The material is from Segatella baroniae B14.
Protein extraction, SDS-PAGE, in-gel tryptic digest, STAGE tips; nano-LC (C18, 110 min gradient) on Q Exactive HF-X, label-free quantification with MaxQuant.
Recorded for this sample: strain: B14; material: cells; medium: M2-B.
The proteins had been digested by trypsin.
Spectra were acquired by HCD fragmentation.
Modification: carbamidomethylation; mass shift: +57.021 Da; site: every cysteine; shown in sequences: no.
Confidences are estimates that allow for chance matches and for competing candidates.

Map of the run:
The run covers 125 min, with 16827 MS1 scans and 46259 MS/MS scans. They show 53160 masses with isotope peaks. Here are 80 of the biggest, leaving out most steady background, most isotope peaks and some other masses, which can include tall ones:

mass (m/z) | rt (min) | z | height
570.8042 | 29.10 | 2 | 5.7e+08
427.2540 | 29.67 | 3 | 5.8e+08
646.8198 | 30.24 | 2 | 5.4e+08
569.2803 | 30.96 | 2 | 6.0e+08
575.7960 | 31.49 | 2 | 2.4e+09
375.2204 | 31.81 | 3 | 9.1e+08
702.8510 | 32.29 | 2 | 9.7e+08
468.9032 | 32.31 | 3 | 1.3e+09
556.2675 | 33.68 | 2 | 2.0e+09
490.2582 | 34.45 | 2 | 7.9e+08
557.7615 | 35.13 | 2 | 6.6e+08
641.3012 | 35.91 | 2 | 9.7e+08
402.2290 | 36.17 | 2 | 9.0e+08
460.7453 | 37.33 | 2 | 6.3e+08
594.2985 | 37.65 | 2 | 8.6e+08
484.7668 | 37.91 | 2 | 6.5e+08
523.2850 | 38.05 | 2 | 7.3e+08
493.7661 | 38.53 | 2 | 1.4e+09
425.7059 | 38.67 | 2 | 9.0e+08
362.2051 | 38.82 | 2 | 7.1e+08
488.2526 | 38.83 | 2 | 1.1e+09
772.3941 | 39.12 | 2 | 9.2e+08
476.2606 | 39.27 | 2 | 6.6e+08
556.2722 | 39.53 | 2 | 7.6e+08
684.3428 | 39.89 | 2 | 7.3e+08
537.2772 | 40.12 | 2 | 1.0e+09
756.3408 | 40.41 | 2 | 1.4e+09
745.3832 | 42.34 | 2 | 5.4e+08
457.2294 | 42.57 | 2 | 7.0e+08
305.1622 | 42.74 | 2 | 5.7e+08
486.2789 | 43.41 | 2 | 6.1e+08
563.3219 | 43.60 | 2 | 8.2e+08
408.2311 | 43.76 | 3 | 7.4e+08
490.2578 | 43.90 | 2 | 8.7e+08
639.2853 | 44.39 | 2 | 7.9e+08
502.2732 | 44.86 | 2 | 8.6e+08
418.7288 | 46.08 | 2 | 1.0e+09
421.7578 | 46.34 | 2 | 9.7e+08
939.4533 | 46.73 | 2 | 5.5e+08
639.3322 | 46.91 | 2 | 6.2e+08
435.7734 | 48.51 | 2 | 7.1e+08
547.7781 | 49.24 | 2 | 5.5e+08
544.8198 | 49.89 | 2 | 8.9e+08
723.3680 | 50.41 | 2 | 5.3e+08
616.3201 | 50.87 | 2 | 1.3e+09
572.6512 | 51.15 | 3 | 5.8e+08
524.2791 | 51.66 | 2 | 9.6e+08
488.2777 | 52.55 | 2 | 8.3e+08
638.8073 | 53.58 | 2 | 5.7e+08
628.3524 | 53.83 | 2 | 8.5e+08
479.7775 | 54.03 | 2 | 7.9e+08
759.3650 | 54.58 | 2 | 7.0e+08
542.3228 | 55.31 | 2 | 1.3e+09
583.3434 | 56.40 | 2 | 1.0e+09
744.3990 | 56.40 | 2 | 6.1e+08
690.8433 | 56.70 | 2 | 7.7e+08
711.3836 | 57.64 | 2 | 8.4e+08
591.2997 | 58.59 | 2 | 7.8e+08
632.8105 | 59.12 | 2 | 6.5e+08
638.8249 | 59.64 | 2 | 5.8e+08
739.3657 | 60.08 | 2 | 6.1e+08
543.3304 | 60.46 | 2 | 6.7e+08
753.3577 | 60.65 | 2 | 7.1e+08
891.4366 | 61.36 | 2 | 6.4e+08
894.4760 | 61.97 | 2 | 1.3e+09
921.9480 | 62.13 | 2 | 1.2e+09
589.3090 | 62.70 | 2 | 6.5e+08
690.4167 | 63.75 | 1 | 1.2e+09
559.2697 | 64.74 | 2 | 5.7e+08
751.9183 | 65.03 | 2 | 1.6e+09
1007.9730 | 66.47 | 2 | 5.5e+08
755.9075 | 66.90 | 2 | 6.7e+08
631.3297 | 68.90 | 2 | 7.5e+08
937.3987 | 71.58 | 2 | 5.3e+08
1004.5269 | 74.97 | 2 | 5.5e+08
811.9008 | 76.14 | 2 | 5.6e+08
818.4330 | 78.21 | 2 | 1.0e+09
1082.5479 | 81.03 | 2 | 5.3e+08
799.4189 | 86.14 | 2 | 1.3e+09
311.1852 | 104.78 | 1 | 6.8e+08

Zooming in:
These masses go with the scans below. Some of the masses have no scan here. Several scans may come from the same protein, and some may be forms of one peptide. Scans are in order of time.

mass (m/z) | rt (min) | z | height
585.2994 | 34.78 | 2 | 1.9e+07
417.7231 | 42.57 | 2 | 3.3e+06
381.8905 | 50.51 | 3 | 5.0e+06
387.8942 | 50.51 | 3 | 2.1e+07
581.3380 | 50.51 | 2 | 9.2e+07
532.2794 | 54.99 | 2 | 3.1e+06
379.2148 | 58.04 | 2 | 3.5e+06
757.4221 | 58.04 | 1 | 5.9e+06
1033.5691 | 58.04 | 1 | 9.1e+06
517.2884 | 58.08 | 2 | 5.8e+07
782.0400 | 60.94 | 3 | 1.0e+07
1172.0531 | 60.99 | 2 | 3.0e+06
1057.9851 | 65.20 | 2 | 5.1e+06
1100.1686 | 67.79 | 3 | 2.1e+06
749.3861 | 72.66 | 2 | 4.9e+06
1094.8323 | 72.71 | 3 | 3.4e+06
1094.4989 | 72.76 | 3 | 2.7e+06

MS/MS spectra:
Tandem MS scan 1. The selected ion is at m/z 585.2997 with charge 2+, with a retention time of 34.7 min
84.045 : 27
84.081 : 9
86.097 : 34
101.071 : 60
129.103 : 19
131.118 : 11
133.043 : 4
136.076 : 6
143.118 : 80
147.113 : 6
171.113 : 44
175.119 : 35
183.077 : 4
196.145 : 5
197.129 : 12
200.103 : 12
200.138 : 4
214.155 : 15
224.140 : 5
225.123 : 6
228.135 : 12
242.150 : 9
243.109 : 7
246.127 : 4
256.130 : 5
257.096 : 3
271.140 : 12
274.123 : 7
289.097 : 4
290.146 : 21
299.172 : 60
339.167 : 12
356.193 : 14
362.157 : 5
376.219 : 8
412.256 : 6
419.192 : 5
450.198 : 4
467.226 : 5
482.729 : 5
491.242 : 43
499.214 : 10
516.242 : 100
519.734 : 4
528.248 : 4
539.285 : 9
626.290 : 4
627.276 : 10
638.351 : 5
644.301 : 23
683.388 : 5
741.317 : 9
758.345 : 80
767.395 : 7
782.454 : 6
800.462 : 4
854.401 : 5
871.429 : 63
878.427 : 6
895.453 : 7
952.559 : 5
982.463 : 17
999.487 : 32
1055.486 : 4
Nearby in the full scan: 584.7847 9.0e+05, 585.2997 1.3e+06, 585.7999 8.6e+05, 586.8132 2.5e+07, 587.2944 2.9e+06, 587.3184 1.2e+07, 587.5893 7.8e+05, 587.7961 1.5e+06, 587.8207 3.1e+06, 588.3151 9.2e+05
Candidates: {"AVQLNQPEDR": "near certain, 99%"}
Protein: TonB-dependent receptor (PBR_1563, D8DTX7, Segatella baroniae)
Peak assignments: 175.119 = y1 +R | 290.146 = y2 +D | 419.192 = y3 +E | 516.242 = y4 +P | 644.301 = y5 +Q | 758.345 = y6 +N | 871.429 = y7 +L | 999.487 = y8 +Q | 171.113 = b2 +AV | 299.172 = b3 +Q | 412.256 = b4 +L | 499.214 = y4-NH3 | 626.290 = y5-H2O | 627.276 = y5-NH3 | 741.317 = y6-NH3 | 854.401 = y7-NH3 | 982.463 = y8-NH3 | 491.242 = y8-H2O^2+ | 143.118 = a2 | 200.138 = internal-VQ-CO | 214.155 = internal-QL-CO | 228.135 = internal-VQ | 242.150 = internal-QL | 243.109 = internal-NQ | 356.193 = internal-QLN | 84.045 = imm E-H2O | 86.097 = imm L/I | 101.071 = imm Q

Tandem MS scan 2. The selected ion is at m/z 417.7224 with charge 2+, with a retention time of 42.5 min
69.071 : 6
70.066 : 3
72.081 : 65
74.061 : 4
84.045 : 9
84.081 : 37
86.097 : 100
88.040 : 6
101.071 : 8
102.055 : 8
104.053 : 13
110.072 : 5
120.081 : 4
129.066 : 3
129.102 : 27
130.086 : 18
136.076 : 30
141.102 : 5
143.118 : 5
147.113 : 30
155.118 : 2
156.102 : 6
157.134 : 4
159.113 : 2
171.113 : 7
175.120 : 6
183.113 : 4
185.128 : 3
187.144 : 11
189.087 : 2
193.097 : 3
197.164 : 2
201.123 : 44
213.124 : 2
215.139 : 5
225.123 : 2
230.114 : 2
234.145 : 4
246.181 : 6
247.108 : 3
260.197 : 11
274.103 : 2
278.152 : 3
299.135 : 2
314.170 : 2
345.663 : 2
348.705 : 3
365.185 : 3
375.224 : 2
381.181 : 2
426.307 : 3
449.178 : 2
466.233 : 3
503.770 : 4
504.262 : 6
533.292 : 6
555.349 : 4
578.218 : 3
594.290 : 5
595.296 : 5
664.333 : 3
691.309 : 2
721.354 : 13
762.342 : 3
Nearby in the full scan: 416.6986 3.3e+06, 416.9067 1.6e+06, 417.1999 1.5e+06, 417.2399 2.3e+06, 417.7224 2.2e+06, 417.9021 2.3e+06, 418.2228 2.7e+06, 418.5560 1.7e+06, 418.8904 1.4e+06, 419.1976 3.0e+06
Candidates: {"IGMGTDLK": "near certain, 99%"}
Protein: TonB-dependent receptor (PBR_1563, D8DTX7, Segatella baroniae)
Peak assignments: 147.113 = y1 +K | 260.197 = y2 +L | 375.224 = y3 +D | 533.292 = y5 +GT | 664.333 = y6 +M | 721.354 = y7 +G | 171.113 = b2 +IG | 129.102 = y1-H2O | 130.086 = y1-NH3 | 143.118 = a2 | 274.103 = internal-GTD | 74.061 = imm T | 84.081 = imm K-NH3 | 86.097 = imm L/I | 88.040 = imm D | 104.053 = imm M

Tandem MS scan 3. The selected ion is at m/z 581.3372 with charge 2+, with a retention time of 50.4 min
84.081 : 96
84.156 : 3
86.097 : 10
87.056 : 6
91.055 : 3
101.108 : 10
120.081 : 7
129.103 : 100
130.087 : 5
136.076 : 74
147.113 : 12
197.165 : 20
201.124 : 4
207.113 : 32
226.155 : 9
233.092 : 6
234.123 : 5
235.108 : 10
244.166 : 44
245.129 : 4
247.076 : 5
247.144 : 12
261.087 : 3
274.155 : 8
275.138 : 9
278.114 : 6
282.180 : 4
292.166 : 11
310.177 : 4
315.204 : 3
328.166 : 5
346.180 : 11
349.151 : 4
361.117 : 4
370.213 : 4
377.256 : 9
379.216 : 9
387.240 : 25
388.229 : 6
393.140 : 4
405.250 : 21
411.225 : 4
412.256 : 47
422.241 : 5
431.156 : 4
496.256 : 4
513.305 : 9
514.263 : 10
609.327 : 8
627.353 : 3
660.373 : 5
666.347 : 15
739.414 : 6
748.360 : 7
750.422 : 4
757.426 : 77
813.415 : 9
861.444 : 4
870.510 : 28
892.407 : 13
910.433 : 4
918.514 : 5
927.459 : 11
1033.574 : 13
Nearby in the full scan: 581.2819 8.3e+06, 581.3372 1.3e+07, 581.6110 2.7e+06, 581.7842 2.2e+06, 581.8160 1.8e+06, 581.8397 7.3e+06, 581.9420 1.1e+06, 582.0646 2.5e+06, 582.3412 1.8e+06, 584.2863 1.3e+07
Candidates: {"KYLPFTPAPK": "near certain, 99%"}
Protein: TonB-dependent receptor (PBR_1563, D8DTX7, Segatella baroniae)
Peak assignments: 147.113 = y1 +K | 244.166 = y2 +P | 315.204 = y3 +A | 412.256 = y4 +P | 513.305 = y5 +T | 660.373 = y6 +F | 757.426 = y7 +P | 379.216 = y7^2+ | 870.510 = y8 +L | 1033.574 = y9 +Y | 292.166 = b2 +KY | 405.250 = b3 +L | 750.422 = b6 +PFT | 918.514 = b8 +PA | 129.103 = y1-H2O | 130.087 = y1-NH3 | 226.155 = y2-H2O | 739.414 = y7-H2O | 370.213 = y7-H2O^2+ | 274.155 = b2-H2O | 275.138 = b2-NH3 | 387.240 = b3-H2O | 101.108 = a1 | 377.256 = a3 | 245.129 = internal-PF | 328.166 = internal-PFT-H2O | 346.180 = internal-PFT | 84.081 = imm K-NH3 | 86.097 = imm L/I | 120.081 = imm F | 136.076 = imm Y
Another precursor seems to contribute: AYNFGPTTYK [z=2] - 235.108 = b2 | 310.177 = y2 | 349.151 = b3 | 411.225 = y3 | 609.327 = y5 | 666.347 = y6 | 813.415 = y7 | 927.459 = y8

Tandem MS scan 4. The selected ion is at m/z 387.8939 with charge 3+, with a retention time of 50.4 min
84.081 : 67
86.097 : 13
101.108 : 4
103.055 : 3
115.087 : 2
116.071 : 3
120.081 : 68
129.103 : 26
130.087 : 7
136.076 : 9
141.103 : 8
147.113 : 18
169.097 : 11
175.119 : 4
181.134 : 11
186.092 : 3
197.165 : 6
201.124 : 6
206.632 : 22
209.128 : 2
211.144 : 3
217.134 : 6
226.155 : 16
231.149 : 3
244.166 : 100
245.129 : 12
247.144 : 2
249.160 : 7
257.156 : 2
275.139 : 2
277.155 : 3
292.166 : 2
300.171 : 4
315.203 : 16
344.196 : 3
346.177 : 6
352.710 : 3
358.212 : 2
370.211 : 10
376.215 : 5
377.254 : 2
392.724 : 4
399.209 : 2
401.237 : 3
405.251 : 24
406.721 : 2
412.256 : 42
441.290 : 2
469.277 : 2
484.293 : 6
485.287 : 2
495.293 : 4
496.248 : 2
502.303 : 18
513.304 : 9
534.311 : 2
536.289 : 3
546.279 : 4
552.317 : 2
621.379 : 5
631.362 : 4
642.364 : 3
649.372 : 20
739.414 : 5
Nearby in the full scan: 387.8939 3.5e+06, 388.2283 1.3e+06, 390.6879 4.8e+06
Same neutral mass as scan 3, in a different charge state and at about the same time. Recurring here: scan 3's b2, b3, y1, y2, y3, y4 and y5.
Candidates: {"KYLPFTPAPK": "near certain, 99%"}
Protein: TonB-dependent receptor (PBR_1563, D8DTX7, Segatella baroniae)
Peak assignments: 147.113 = y1 +K | 244.166 = y2 +P | 315.203 = y3 +A | 412.256 = y4 +P | 206.632 = y4^2+ | 513.304 = y5 +T | 257.156 = y5^2+ | 292.166 = b2 +KY | 405.251 = b3 +L | 502.303 = b4 +P | 649.372 = b5 +F | 129.103 = y1-H2O | 130.087 = y1-NH3 | 226.155 = y2-H2O | 495.293 = y5-H2O | 642.364 = y6-H2O | 739.414 = y7-H2O | 370.211 = y7-H2O^2+ | 275.139 = b2-NH3 | 484.293 = b4-H2O | 631.362 = b5-H2O | 101.108 = a1 | 377.254 = a3 | 621.379 = a5 | 141.103 = internal-PA-CO | 169.097 = internal-PA | 211.144 = internal-LP | 217.134 = internal-PF-CO | 245.129 = internal-PF | 249.160 = internal-YL-CO | 277.155 = internal-YL | 346.177 = internal-PFT | 358.212 = internal-LPF | 84.081 = imm K-NH3 | 86.097 = imm L/I | 120.081 = imm F | 136.076 = imm Y

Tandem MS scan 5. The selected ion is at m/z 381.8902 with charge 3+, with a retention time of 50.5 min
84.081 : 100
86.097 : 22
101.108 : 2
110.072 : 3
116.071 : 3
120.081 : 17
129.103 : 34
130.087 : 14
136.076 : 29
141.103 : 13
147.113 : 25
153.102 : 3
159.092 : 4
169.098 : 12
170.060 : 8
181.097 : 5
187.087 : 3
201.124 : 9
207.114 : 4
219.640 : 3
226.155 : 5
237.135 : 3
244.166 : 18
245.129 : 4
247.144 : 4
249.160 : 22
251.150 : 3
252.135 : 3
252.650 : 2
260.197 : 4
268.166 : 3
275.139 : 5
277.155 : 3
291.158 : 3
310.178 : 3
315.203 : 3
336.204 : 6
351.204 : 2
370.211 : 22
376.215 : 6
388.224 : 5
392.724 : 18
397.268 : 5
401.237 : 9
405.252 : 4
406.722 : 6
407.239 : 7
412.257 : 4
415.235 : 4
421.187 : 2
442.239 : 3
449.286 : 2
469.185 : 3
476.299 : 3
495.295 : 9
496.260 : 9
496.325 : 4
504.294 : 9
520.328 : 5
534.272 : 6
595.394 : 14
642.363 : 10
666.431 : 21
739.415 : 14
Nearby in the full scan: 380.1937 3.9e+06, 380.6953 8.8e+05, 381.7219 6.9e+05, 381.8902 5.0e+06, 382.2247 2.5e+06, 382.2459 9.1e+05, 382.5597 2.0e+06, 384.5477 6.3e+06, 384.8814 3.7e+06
Relative to scan 3, the neutral mass is about 18.01 Da lighter. The peaks in common include scan 3's b3, y1, y2, y3 and y4. Moved by the same mass, divided by the ion's charge: that scan's y5 to 495.295, y6 to 642.363, y7 to 739.415, y7^2+ to 370.211.
Candidates: {"KYLPFT(-18.01)PAPK": "very likely, 90%"}
Protein: TonB-dependent receptor (PBR_1563, D8DTX7, Segatella baroniae)
Peak assignments: 147.113 = y1 +K | 244.166 = y2 +P | 315.203 = y3 +A | 412.257 = y4 +P | 495.295 = y5 +T(-18.01) | 642.363 = y6 +F | 739.415 = y7 +P | 370.211 = y7^2+ | 247.144 = y7^3+ | 405.252 = b3 +KYL | 415.235 = b7^2+ | 129.103 = y1-H2O | 130.087 = y1-NH3 | 226.155 = y2-H2O | 275.139 = b2-NH3 | 388.224 = b3-NH3 | 406.722 = b7-NH3^2+ | 442.239 = b8-NH3^2+ | 101.108 = a1 | 376.215 = precursor-NH3^3+ | 252.135 = internal-T(-18.01)PA | 496.260 = internal-PFT(-18.01)PA | 84.081 = imm K-NH3 | 86.097 = imm L/I | 120.081 = imm F | 136.076 = imm Y

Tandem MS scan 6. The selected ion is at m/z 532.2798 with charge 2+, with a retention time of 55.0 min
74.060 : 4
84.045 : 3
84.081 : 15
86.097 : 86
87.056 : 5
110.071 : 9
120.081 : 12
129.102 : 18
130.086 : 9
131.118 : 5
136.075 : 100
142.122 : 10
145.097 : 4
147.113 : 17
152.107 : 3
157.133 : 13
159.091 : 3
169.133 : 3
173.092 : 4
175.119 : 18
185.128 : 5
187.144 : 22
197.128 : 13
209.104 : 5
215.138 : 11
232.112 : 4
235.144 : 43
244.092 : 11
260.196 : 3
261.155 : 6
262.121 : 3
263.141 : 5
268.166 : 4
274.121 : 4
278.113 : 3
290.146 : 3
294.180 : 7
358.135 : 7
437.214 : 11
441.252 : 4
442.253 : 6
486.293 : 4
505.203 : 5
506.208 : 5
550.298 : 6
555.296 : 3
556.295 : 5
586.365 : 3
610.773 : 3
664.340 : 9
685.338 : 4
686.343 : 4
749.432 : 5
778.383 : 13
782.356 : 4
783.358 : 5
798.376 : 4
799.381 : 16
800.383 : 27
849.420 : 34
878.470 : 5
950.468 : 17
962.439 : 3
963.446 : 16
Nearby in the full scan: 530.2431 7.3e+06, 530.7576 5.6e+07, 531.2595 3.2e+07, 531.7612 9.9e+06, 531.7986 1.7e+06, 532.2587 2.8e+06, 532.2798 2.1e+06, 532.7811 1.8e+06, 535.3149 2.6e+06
Candidates: {"ITANNLFDR": "near certain, 99%"}
Protein: TonB-dependent receptor (PBR_1563, D8DTX7, Segatella baroniae)
Peak assignments: 175.119 = y1 +R | 290.146 = y2 +D | 437.214 = y3 +F | 550.298 = y4 +L | 664.340 = y5 +N | 778.383 = y6 +N | 849.420 = y7 +A | 950.468 = y8 +T | 215.138 = b2 +IT | 197.128 = b2-H2O | 268.166 = b3-H2O | 187.144 = a2 | 74.060 = imm T | 86.097 = imm L/I | 87.056 = imm N | 120.081 = imm F

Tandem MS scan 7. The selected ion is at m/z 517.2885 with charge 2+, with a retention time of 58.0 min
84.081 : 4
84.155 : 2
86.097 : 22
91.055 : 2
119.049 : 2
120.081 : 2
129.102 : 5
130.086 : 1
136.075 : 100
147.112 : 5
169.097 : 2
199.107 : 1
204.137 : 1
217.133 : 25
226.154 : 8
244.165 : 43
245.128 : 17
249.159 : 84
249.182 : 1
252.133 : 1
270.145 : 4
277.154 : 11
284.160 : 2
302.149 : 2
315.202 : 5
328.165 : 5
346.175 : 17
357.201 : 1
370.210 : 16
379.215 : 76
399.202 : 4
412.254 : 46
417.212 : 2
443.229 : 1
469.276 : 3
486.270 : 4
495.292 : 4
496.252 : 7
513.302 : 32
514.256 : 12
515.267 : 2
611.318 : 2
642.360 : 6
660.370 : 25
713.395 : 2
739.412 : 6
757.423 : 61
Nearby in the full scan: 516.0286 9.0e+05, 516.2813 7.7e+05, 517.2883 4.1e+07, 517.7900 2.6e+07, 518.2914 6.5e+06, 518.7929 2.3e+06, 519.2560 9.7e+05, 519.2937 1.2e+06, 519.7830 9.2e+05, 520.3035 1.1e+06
Relative to scan 3, the neutral mass is about 128.10 Da lighter. Recurring here: that scan's y1, y2, y3, y4, y5, y6, y7 and y7^2+. Shifted by that mass: that scan's b3 to 277.154 (b2 here).
Candidates: {"YLPFTPAPK": "near certain, 99%"}
Protein: TonB-dependent receptor (PBR_1563, D8DTX7, Segatella baroniae)
Peak assignments: 147.112 = y1 +K | 244.165 = y2 +P | 315.202 = y3 +A | 412.254 = y4 +P | 513.302 = y5 +T | 660.370 = y6 +F | 757.423 = y7 +P | 379.215 = y7^2+ | 277.154 = b2 +YL | 129.102 = y1-H2O | 130.086 = y1-NH3 | 226.154 = y2-H2O | 495.292 = y5-H2O | 642.360 = y6-H2O | 739.412 = y7-H2O | 370.210 = y7-H2O^2+ | 249.159 = a2 | 169.097 = internal-PA | 199.107 = internal-TP | 217.133 = internal-PF-CO | 245.128 = internal-PF | 252.133 = internal-TPA-H2O | 270.145 = internal-TPA | 328.165 = internal-PFT-H2O | 346.175 = internal-PFT | 417.212 = internal-FTPA | 443.229 = internal-PFTP | 611.318 = internal-PFTPAP | 84.081 = imm K-NH3 | 86.097 = imm L/I | 120.081 = imm F | 136.075 = imm Y

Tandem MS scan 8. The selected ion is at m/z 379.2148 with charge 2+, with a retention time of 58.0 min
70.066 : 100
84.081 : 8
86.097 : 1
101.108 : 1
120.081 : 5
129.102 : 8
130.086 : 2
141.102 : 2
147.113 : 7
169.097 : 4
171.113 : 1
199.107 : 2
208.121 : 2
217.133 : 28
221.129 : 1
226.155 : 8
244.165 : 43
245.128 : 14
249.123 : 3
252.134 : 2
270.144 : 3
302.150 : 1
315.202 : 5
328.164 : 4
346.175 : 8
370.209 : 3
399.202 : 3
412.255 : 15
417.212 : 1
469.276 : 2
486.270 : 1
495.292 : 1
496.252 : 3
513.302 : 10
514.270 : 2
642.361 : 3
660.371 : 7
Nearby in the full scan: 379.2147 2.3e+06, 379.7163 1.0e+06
Relative to scan 7, this peptide measures about 276.15 Da lighter. Recurring here: scan 7's y1, y2, y3, y4, y5 and y6.
Candidates: {"PFTPAPK": "near certain, 99%"}
Protein: TonB-dependent receptor (PBR_1563, D8DTX7, Segatella baroniae)
Peak assignments: 147.113 = y1 +K | 244.165 = y2 +P | 315.202 = y3 +A | 412.255 = y4 +P | 513.302 = y5 +T | 660.371 = y6 +F | 245.128 = b2 +PF | 346.175 = b3 +T | 514.270 = b5 +PA | 129.102 = y1-H2O | 130.086 = y1-NH3 | 226.155 = y2-H2O | 495.292 = y5-H2O | 642.361 = y6-H2O | 328.164 = b3-H2O | 496.252 = b5-H2O | 217.133 = a2 | 486.270 = a5 | 370.209 = precursor-H2O^2+ | 141.102 = internal-PA-CO | 169.097 = internal-PA | 171.113 = internal-TP-CO | 199.107 = internal-TP | 221.129 = internal-FT-CO | 249.123 = internal-FT | 252.134 = internal-TPA-H2O | 270.144 = internal-TPA | 417.212 = internal-FTPA | 70.066 = imm P | 84.081 = imm K-NH3 | 101.108 = imm K | 120.081 = imm F

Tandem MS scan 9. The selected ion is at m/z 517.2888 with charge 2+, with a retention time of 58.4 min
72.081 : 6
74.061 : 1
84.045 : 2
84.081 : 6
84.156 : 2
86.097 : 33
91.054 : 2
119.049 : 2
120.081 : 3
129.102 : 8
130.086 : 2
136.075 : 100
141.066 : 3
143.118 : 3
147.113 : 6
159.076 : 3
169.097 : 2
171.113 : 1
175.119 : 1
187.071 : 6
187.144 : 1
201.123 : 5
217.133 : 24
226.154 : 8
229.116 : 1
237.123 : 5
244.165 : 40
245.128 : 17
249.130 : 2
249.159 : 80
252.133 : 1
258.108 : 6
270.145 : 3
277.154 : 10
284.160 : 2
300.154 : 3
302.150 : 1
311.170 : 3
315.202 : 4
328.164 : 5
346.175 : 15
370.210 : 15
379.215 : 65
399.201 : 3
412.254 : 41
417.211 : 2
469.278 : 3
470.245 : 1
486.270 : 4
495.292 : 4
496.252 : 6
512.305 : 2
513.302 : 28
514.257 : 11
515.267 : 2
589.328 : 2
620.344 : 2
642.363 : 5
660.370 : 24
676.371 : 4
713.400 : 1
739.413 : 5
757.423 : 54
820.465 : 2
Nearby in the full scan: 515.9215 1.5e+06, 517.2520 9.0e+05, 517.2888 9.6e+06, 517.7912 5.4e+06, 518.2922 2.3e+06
Same precursor as scan 7 and at about the same time. The peaks in common include that scan's y1, y2, y3, y4, y5, y6, y7 and y7^2+.
Candidates: {"YLPFTPAPK": "near certain, 99%"}
Protein: TonB-dependent receptor (PBR_1563, D8DTX7, Segatella baroniae)
Peak assignments: 147.113 = y1 +K | 244.165 = y2 +P | 315.202 = y3 +A | 412.254 = y4 +P | 513.302 = y5 +T | 660.370 = y6 +F | 757.423 = y7 +P | 379.215 = y7^2+ | 277.154 = b2 +YL | 129.102 = y1-H2O | 130.086 = y1-NH3 | 226.154 = y2-H2O | 495.292 = y5-H2O | 642.363 = y6-H2O | 739.413 = y7-H2O | 370.210 = y7-H2O^2+ | 249.159 = a2 | 169.097 = internal-PA | 217.133 = internal-PF-CO | 245.128 = internal-PF | 252.133 = internal-TPA-H2O | 270.145 = internal-TPA | 328.164 = internal-PFT-H2O | 346.175 = internal-PFT | 417.211 = internal-FTPA | 74.061 = imm T | 84.081 = imm K-NH3 | 86.097 = imm L/I | 120.081 = imm F | 136.075 = imm Y

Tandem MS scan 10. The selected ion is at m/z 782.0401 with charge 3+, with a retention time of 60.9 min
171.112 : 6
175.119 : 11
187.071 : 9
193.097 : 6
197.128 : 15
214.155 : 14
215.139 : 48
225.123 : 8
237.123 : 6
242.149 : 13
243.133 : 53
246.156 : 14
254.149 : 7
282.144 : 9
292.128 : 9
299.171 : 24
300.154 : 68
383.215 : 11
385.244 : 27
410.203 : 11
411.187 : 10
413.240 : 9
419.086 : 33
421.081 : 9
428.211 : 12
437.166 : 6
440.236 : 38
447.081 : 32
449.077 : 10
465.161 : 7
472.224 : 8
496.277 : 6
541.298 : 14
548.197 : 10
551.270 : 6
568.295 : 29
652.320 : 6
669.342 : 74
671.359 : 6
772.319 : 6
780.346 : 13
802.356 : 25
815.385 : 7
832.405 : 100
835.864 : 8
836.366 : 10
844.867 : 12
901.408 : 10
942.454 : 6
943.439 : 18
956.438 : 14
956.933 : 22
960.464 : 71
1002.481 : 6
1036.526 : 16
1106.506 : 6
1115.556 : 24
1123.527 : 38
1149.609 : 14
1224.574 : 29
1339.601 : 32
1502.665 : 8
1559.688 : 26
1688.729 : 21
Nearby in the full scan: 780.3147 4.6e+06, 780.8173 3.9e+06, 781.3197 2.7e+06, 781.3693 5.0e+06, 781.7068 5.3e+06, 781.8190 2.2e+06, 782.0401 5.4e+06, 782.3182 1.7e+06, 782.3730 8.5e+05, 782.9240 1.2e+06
Candidates: {"LEGIQIEGYDTYQYTQGHAR at M+2": "near certain, 99%"}
Protein: TonB-dependent receptor (PBR_1563, D8DTX7, Segatella baroniae)
Peak assignments: 175.119 = y1 +R | 246.156 = y2 +A | 383.215 = y3 +H | 440.236 = y4 +G | 568.295 = y5 +Q | 669.342 = y6 +T | 832.405 = y7 +Y | 960.464 = y8 +Q | 1123.527 = y9 +Y | 1224.574 = y10 +T | 1339.601 = y11 +D | 1502.665 = y12 +Y | 1559.688 = y13 +G | 780.346 = y13^2+ | 1688.729 = y14 +E | 844.867 = y14^2+ | 901.408 = y15^2+ +I | 243.133 = b2 +LE | 300.154 = b3 +G | 413.240 = b4 +I | 541.298 = b5 +Q | 551.270 = y5-NH3 | 652.320 = y6-NH3 | 815.385 = y7-NH3 | 942.454 = y8-H2O | 943.439 = y8-NH3 | 472.224 = y8-NH3^2+ | 1106.506 = y9-NH3 | 835.864 = y14-H2O^2+ | 956.438 = y16-H2O^2+ | 956.933 = y16-NH3^2+ | 225.123 = b2-H2O | 282.144 = b3-H2O | 215.139 = a2 | 385.244 = a4 | 171.112 = internal-GI | 187.071 = internal-EG | 214.155 = internal-IQ-CO | 242.149 = internal-IQ | 292.128 = internal-YQ | 299.171 = internal-GIQ | 428.211 = internal-EGIQ | 437.166 = internal-GYDT | 465.161 = internal-EGYD | 836.366 = y14-H2O^2+ 13C

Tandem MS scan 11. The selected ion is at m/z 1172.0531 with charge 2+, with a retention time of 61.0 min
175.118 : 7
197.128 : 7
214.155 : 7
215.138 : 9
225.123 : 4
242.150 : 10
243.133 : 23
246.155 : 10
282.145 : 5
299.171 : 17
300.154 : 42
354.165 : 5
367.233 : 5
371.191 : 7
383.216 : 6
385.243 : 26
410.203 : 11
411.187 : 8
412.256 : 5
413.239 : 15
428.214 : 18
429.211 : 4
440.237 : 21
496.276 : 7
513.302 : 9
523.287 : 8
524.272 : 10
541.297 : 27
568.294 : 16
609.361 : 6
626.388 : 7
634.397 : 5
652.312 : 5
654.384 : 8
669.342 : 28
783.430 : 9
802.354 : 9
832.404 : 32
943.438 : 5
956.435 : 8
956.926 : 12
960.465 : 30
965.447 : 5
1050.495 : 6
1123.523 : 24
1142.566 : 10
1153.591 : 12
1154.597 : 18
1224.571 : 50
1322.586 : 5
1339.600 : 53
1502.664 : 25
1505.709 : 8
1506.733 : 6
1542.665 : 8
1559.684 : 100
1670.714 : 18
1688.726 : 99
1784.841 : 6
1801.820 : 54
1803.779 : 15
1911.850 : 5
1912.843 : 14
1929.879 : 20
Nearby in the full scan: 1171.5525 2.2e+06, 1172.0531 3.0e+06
Candidates: {"LEGIQIEGYDTYQYTQGHAR at M+1": "near certain, 99%"}
Protein: TonB-dependent receptor (PBR_1563, D8DTX7, Segatella baroniae)
Peak assignments: 175.118 = y1 +R | 246.155 = y2 +A | 383.216 = y3 +H | 440.237 = y4 +G | 568.294 = y5 +Q | 669.342 = y6 +T | 832.404 = y7 +Y | 960.465 = y8 +Q | 1123.523 = y9 +Y | 1224.571 = y10 +T | 1339.600 = y11 +D | 1502.664 = y12 +Y | 1559.684 = y13 +G | 1688.726 = y14 +E | 1801.820 = y15 +I | 1929.879 = y16 +Q | 965.447 = y16^2+ | 1050.495 = y18^2+ +GI | 243.133 = b2 +LE | 300.154 = b3 +G | 413.239 = b4 +I | 541.297 = b5 +Q | 654.384 = b6 +I | 783.430 = b7 +E | 652.312 = y6-NH3 | 943.438 = y8-NH3 | 1322.586 = y11-NH3 | 1542.665 = y13-NH3 | 1670.714 = y14-H2O | 1911.850 = y16-H2O | 1912.843 = y16-NH3 | 956.435 = y16-H2O^2+ | 956.926 = y16-NH3^2+ | 225.123 = b2-H2O | 282.145 = b3-H2O | 523.287 = b5-H2O | 524.272 = b5-NH3 | 215.138 = a2 | 385.243 = a4 | 513.302 = a5 | 626.388 = a6 | 214.155 = internal-IQ-CO | 242.150 = internal-IQ | 299.171 = internal-GIQ | 371.191 = internal-QIE | 412.256 = internal-GIQI | 428.214 = internal-EGIQ

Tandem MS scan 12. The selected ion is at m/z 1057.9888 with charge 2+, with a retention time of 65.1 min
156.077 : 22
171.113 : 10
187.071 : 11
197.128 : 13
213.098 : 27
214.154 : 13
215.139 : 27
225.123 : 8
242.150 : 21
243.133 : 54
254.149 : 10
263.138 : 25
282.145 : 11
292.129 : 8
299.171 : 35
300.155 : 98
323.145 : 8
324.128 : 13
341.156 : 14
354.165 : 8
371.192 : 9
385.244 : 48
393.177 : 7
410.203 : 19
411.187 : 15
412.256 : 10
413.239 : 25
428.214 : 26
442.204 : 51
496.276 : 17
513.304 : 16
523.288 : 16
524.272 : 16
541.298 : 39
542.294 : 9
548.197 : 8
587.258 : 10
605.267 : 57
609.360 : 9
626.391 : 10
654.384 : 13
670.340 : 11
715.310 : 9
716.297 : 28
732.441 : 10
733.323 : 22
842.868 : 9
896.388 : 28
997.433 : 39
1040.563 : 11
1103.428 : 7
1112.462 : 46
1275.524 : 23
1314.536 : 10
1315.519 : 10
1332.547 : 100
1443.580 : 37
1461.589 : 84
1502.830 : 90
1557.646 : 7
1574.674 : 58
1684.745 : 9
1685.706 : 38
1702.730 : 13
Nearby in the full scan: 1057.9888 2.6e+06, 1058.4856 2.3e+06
Candidates: {"LEGIQIEGYDTYQYTQGH": "near certain, 99%"}
Protein: TonB-dependent receptor (PBR_1563, D8DTX7, Segatella baroniae)
Peak assignments: 156.077 = y1 +H | 213.098 = y2 +G | 341.156 = y3 +Q | 442.204 = y4 +T | 605.267 = y5 +Y | 733.323 = y6 +Q | 896.388 = y7 +Y | 997.433 = y8 +T | 1112.462 = y9 +D | 1275.524 = y10 +Y | 1332.547 = y11 +G | 1461.589 = y12 +E | 1574.674 = y13 +I | 1702.730 = y14 +Q | 243.133 = b2 +LE | 300.155 = b3 +G | 413.239 = b4 +I | 541.298 = b5 +Q | 654.384 = b6 +I | 323.145 = y3-H2O | 324.128 = y3-NH3 | 587.258 = y5-H2O | 715.310 = y6-H2O | 716.297 = y6-NH3 | 1314.536 = y11-H2O | 1315.519 = y11-NH3 | 1443.580 = y12-H2O | 1557.646 = y13-NH3 | 1685.706 = y14-NH3 | 842.868 = y14-H2O^2+ | 225.123 = b2-H2O | 282.145 = b3-H2O | 523.288 = b5-H2O | 524.272 = b5-NH3 | 215.139 = a2 | 385.244 = a4 | 513.304 = a5 | 171.113 = internal-GI | 187.071 = internal-EG | 214.154 = internal-IQ-CO | 242.150 = internal-IQ | 292.129 = internal-YQ | 299.171 = internal-GIQ | 371.192 = internal-QIE | 393.177 = internal-TYQ | 412.256 = internal-GIQI | 428.214 = internal-EGIQ

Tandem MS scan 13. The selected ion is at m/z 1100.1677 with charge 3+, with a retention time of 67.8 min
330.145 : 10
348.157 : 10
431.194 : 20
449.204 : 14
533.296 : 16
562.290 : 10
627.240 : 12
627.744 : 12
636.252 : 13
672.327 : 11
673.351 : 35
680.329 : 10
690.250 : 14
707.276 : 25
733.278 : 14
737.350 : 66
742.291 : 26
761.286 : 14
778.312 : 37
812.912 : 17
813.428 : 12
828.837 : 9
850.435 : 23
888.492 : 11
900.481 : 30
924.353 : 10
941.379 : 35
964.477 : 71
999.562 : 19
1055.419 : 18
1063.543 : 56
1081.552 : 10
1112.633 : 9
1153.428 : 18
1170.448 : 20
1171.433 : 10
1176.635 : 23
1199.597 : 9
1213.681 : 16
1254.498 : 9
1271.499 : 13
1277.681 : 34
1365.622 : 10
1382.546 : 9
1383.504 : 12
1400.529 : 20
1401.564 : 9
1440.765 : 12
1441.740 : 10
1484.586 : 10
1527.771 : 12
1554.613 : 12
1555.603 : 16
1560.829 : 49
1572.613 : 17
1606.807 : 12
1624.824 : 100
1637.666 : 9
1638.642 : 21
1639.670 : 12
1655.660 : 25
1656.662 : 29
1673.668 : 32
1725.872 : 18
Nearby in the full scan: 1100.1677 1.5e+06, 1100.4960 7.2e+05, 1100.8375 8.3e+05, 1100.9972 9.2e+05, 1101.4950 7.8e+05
Candidates: {"QDHYYAYNDTETATPSYTLVNIGM(+15.99)GTDLK at M+1": "near certain, 99%"}
Protein: TonB-dependent receptor (PBR_1563, D8DTX7, Segatella baroniae)
Peak assignments: 533.296 = y5 | 680.329 = y6 +M(+15.99) | 737.350 = y7 +G | 850.435 = y8 +I | 964.477 = y9 +N | 1063.543 = y10 +V | 1176.635 = y11 +L | 1277.681 = y12 +T | 1527.771 = y14 +SY | 1624.824 = y15 +P | 812.912 = y15^2+ | 1725.872 = y16 +T | 707.276 = b5 | 778.312 = b6 +A | 941.379 = b7 +Y | 1055.419 = b8 +N | 1170.448 = b9 +D | 1271.499 = b10 +T | 636.252 = b10^2+ | 1400.529 = b11 +E | 1572.613 = b13 +TA | 1673.668 = b14 +T | 673.351 = y7-CH4SO | 900.481 = y9-CH4SO | 1112.633 = y11-CH4SO | 1213.681 = y12-CH4SO | 1560.829 = y15-CH4SO | 1606.807 = y15-H2O | 690.250 = b5-NH3 | 761.286 = b6-NH3 | 924.353 = b7-NH3 | 1153.428 = b9-NH3 | 627.240 = b10-H2O^2+ | 627.744 = b10-NH3^2+ | 1383.504 = b11-NH3 | 742.291 = b12-H2O^2+ | 1554.613 = b13-H2O | 1555.603 = b13-NH3 | 1655.660 = b14-H2O | 1656.662 = b14-NH3 | 330.145 = internal-PSY-H2O | 348.157 = internal-PSY | 449.204 = internal-TPSY | 562.290 = internal-PSYTL

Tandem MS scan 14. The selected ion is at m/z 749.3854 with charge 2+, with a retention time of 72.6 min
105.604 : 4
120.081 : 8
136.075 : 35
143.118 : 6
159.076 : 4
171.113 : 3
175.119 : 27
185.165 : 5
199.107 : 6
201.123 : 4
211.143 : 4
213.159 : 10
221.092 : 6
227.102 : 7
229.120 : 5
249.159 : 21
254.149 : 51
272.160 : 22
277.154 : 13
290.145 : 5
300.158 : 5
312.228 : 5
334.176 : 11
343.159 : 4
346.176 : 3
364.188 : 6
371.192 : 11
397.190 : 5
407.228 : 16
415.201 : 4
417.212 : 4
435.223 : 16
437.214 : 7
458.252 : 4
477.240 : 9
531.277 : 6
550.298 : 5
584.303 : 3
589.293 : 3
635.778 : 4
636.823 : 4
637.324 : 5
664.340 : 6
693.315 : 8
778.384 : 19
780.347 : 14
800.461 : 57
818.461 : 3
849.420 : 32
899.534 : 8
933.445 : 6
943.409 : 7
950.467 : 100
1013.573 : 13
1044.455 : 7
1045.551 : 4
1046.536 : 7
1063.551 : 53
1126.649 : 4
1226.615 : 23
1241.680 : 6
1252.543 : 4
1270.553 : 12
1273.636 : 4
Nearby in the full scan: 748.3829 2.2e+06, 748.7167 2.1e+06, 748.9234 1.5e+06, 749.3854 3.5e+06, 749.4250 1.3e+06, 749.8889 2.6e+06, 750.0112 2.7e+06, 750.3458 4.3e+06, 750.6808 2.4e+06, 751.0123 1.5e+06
Against scan 6, the neutral mass is about 434.21 Da heavier. Shared peaks include that scan's y1, y2, y3, y4, y5, y6, y7 and y8.
Candidates: {"ASLYITANNLFDR": "near certain, 99%"}
Protein: TonB-dependent receptor (PBR_1563, D8DTX7, Segatella baroniae)
Peak assignments: 175.119 = y1 +R | 290.145 = y2 +D | 437.214 = y3 +F | 550.298 = y4 +L | 664.340 = y5 +N | 778.384 = y6 +N | 849.420 = y7 +A | 950.467 = y8 +T | 1063.551 = y9 +I | 1226.615 = y10 +Y | 159.076 = b2 +AS | 272.160 = b3 +L | 435.223 = b4 +Y | 933.445 = y8-NH3 | 254.149 = b3-H2O | 417.212 = b4-H2O | 407.228 = a4 | 201.123 = internal-SL | 249.159 = internal-LY-CO | 277.154 = internal-LY | 346.176 = internal-SLY-H2O | 364.188 = internal-SLY | 120.081 = imm F | 136.075 = imm Y
Another precursor seems to contribute: YGLVPMSVMPETYSSENTSR [z=3] - 221.092 = b2 | 334.176 = b3 | 477.240 = y4 | 693.315 = y6 | 780.347 = y7 | 943.409 = y8 | 1044.455 = y9 | 1270.553 = y11

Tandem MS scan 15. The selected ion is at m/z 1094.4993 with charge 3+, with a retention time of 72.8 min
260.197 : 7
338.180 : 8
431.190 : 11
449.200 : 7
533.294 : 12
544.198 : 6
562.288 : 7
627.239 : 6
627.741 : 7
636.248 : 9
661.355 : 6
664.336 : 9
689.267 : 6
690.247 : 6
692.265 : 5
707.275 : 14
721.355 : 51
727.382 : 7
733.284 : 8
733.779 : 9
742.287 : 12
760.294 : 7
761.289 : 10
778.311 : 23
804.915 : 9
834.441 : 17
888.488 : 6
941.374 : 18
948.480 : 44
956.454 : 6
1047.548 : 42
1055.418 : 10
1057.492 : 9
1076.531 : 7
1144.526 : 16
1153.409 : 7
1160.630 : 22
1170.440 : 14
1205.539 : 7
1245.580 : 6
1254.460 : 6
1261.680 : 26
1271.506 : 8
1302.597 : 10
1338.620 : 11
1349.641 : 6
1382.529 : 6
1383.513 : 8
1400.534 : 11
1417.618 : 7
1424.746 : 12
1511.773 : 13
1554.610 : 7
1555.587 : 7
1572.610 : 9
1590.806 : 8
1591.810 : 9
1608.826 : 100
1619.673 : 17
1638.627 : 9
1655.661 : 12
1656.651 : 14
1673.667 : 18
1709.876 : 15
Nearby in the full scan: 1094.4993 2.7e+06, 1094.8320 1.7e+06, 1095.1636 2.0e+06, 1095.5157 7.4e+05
Against scan 2, the neutral mass is about 2447.05 Da heavier. Shared peaks include that scan's y2, y5, y6 and y7.
Candidates: {"QDHYYAYNDTETATPSYTLVNIGMGTDLK": "near certain, 99%"}
Protein: TonB-dependent receptor (PBR_1563, D8DTX7, Segatella baroniae)
Peak assignments: 260.197 = y2 +LK | 533.294 = y5 +GTD | 664.336 = y6 +M | 721.355 = y7 +G | 834.441 = y8 +I | 948.480 = y9 +N | 1047.548 = y10 +V | 1160.630 = y11 +L | 1261.680 = y12 +T | 1424.746 = y13 +Y | 1511.773 = y14 +S | 1608.826 = y15 +P | 804.915 = y15^2+ | 1709.876 = y16 +T | 707.275 = b5 | 778.311 = b6 +A | 941.374 = b7 +Y | 1055.418 = b8 +N | 1170.440 = b9 +D | 1271.506 = b10 +T | 636.248 = b10^2+ | 1400.534 = b11 +E | 1572.610 = b13 +TA | 1673.667 = b14 +T | 1590.806 = y15-H2O | 1591.810 = y15-NH3 | 689.267 = b5-H2O | 690.247 = b5-NH3 | 760.294 = b6-H2O | 761.289 = b6-NH3 | 1153.409 = b9-NH3 | 1254.460 = b10-NH3 | 627.239 = b10-H2O^2+ | 627.741 = b10-NH3^2+ | 1382.529 = b11-H2O | 1383.513 = b11-NH3 | 692.265 = b11-NH3^2+ | 742.287 = b12-H2O^2+ | 1554.610 = b13-H2O | 1555.587 = b13-NH3 | 1655.661 = b14-H2O | 1656.651 = b14-NH3 | 449.200 = internal-TPSY | 562.288 = internal-PSYTL | 661.355 = internal-PSYTLV

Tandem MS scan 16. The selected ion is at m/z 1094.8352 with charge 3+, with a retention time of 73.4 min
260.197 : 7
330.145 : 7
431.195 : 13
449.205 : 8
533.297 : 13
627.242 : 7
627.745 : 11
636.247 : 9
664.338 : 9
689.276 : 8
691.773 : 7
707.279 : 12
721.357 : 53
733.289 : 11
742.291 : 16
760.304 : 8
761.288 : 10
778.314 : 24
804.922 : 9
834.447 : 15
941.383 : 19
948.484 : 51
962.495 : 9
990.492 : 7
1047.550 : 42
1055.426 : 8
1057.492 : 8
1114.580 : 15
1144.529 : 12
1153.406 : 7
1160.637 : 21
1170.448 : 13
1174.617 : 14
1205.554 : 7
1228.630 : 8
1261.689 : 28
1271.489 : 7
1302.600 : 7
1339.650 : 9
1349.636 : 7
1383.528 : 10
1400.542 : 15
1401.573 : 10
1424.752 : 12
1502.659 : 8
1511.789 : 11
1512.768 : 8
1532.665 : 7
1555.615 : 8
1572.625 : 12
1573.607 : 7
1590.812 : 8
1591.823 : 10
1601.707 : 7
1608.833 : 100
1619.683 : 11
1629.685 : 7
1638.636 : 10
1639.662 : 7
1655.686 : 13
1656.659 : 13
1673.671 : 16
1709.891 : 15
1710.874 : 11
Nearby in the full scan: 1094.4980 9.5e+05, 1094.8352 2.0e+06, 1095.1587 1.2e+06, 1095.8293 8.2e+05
Candidates: {"QDHYYAYNDTETATPSYTLVNIGMGTDLK at M+1": "near certain, 99%"}
Protein: TonB-dependent receptor (PBR_1563, D8DTX7, Segatella baroniae)
Peak assignments: 260.197 = y2 +LK | 533.297 = y5 +GTD | 664.338 = y6 +M | 721.357 = y7 +G | 834.447 = y8 +I | 948.484 = y9 +N | 1047.550 = y10 +V | 1160.637 = y11 +L | 1261.689 = y12 +T | 1424.752 = y13 +Y | 1511.789 = y14 +S | 1608.833 = y15 +P | 804.922 = y15^2+ | 1709.891 = y16 +T | 707.279 = b5 | 778.314 = b6 +A | 941.383 = b7 +Y | 1055.426 = b8 +N | 1170.448 = b9 +D | 1271.489 = b10 +T | 636.247 = b10^2+ | 1400.542 = b11 +E | 1572.625 = b13 +TA | 1673.671 = b14 +T | 1590.812 = y15-H2O | 1591.823 = y15-NH3 | 689.276 = b5-H2O | 760.304 = b6-H2O | 761.288 = b6-NH3 | 627.242 = b10-H2O^2+ | 627.745 = b10-NH3^2+ | 1383.528 = b11-NH3 | 691.773 = b11-H2O^2+ | 742.291 = b12-H2O^2+ | 1555.615 = b13-NH3 | 1655.686 = b14-H2O | 1656.659 = b14-NH3 | 1502.659 = b27-H2O^2+ | 449.205 = internal-TPSY

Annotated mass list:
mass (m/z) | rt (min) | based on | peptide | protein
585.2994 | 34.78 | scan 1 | AVQLNQPEDR | TonB-dependent receptor (D8DTX7)
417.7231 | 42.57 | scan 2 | IGMGTDLK | TonB-dependent receptor (D8DTX7)
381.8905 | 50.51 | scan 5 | KYLPFT(-18.01)PAPK | TonB-dependent receptor (D8DTX7)
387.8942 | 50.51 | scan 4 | KYLPFTPAPK | TonB-dependent receptor (D8DTX7)
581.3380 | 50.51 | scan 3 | KYLPFTPAPK | TonB-dependent receptor (D8DTX7)
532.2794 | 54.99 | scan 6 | ITANNLFDR | TonB-dependent receptor (D8DTX7)
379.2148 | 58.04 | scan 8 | PFTPAPK | TonB-dependent receptor (D8DTX7)
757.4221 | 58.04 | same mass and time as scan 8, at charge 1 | PFTPAPK | TonB-dependent receptor (D8DTX7)
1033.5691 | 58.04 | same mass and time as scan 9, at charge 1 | YLPFTPAPK | TonB-dependent receptor (D8DTX7)
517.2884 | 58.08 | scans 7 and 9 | YLPFTPAPK | TonB-dependent receptor (D8DTX7)
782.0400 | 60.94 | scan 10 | LEGIQIEGYDTYQYTQGHAR at M+2 | TonB-dependent receptor (D8DTX7)
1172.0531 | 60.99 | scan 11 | LEGIQIEGYDTYQYTQGHAR at M+1 | TonB-dependent receptor (D8DTX7)
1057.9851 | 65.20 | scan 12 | LEGIQIEGYDTYQYTQGH | TonB-dependent receptor (D8DTX7)
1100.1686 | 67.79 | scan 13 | QDHYYAYNDTETATPSYTLVNIGM(+15.99)GTDLK at M+1 | TonB-dependent receptor (D8DTX7)
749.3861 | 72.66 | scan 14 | ASLYITANNLFDR | TonB-dependent receptor (D8DTX7)
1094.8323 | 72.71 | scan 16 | QDHYYAYNDTETATPSYTLVNIGMGTDLK at M+1 | TonB-dependent receptor (D8DTX7)
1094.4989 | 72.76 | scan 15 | QDHYYAYNDTETATPSYTLVNIGMGTDLK | TonB-dependent receptor (D8DTX7)

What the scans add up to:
- Scans 1, 2, 3, 4, 5, 6, 7, 8, 9, 10, 11, 12, 13, 14, 15 and 16: 10 peptides of TonB-dependent receptor (PBR_1563, D8DTX7, Segatella baroniae). These scans cover residues 573-592, 619-638, 669-697 and 704-716 of its 756 residues.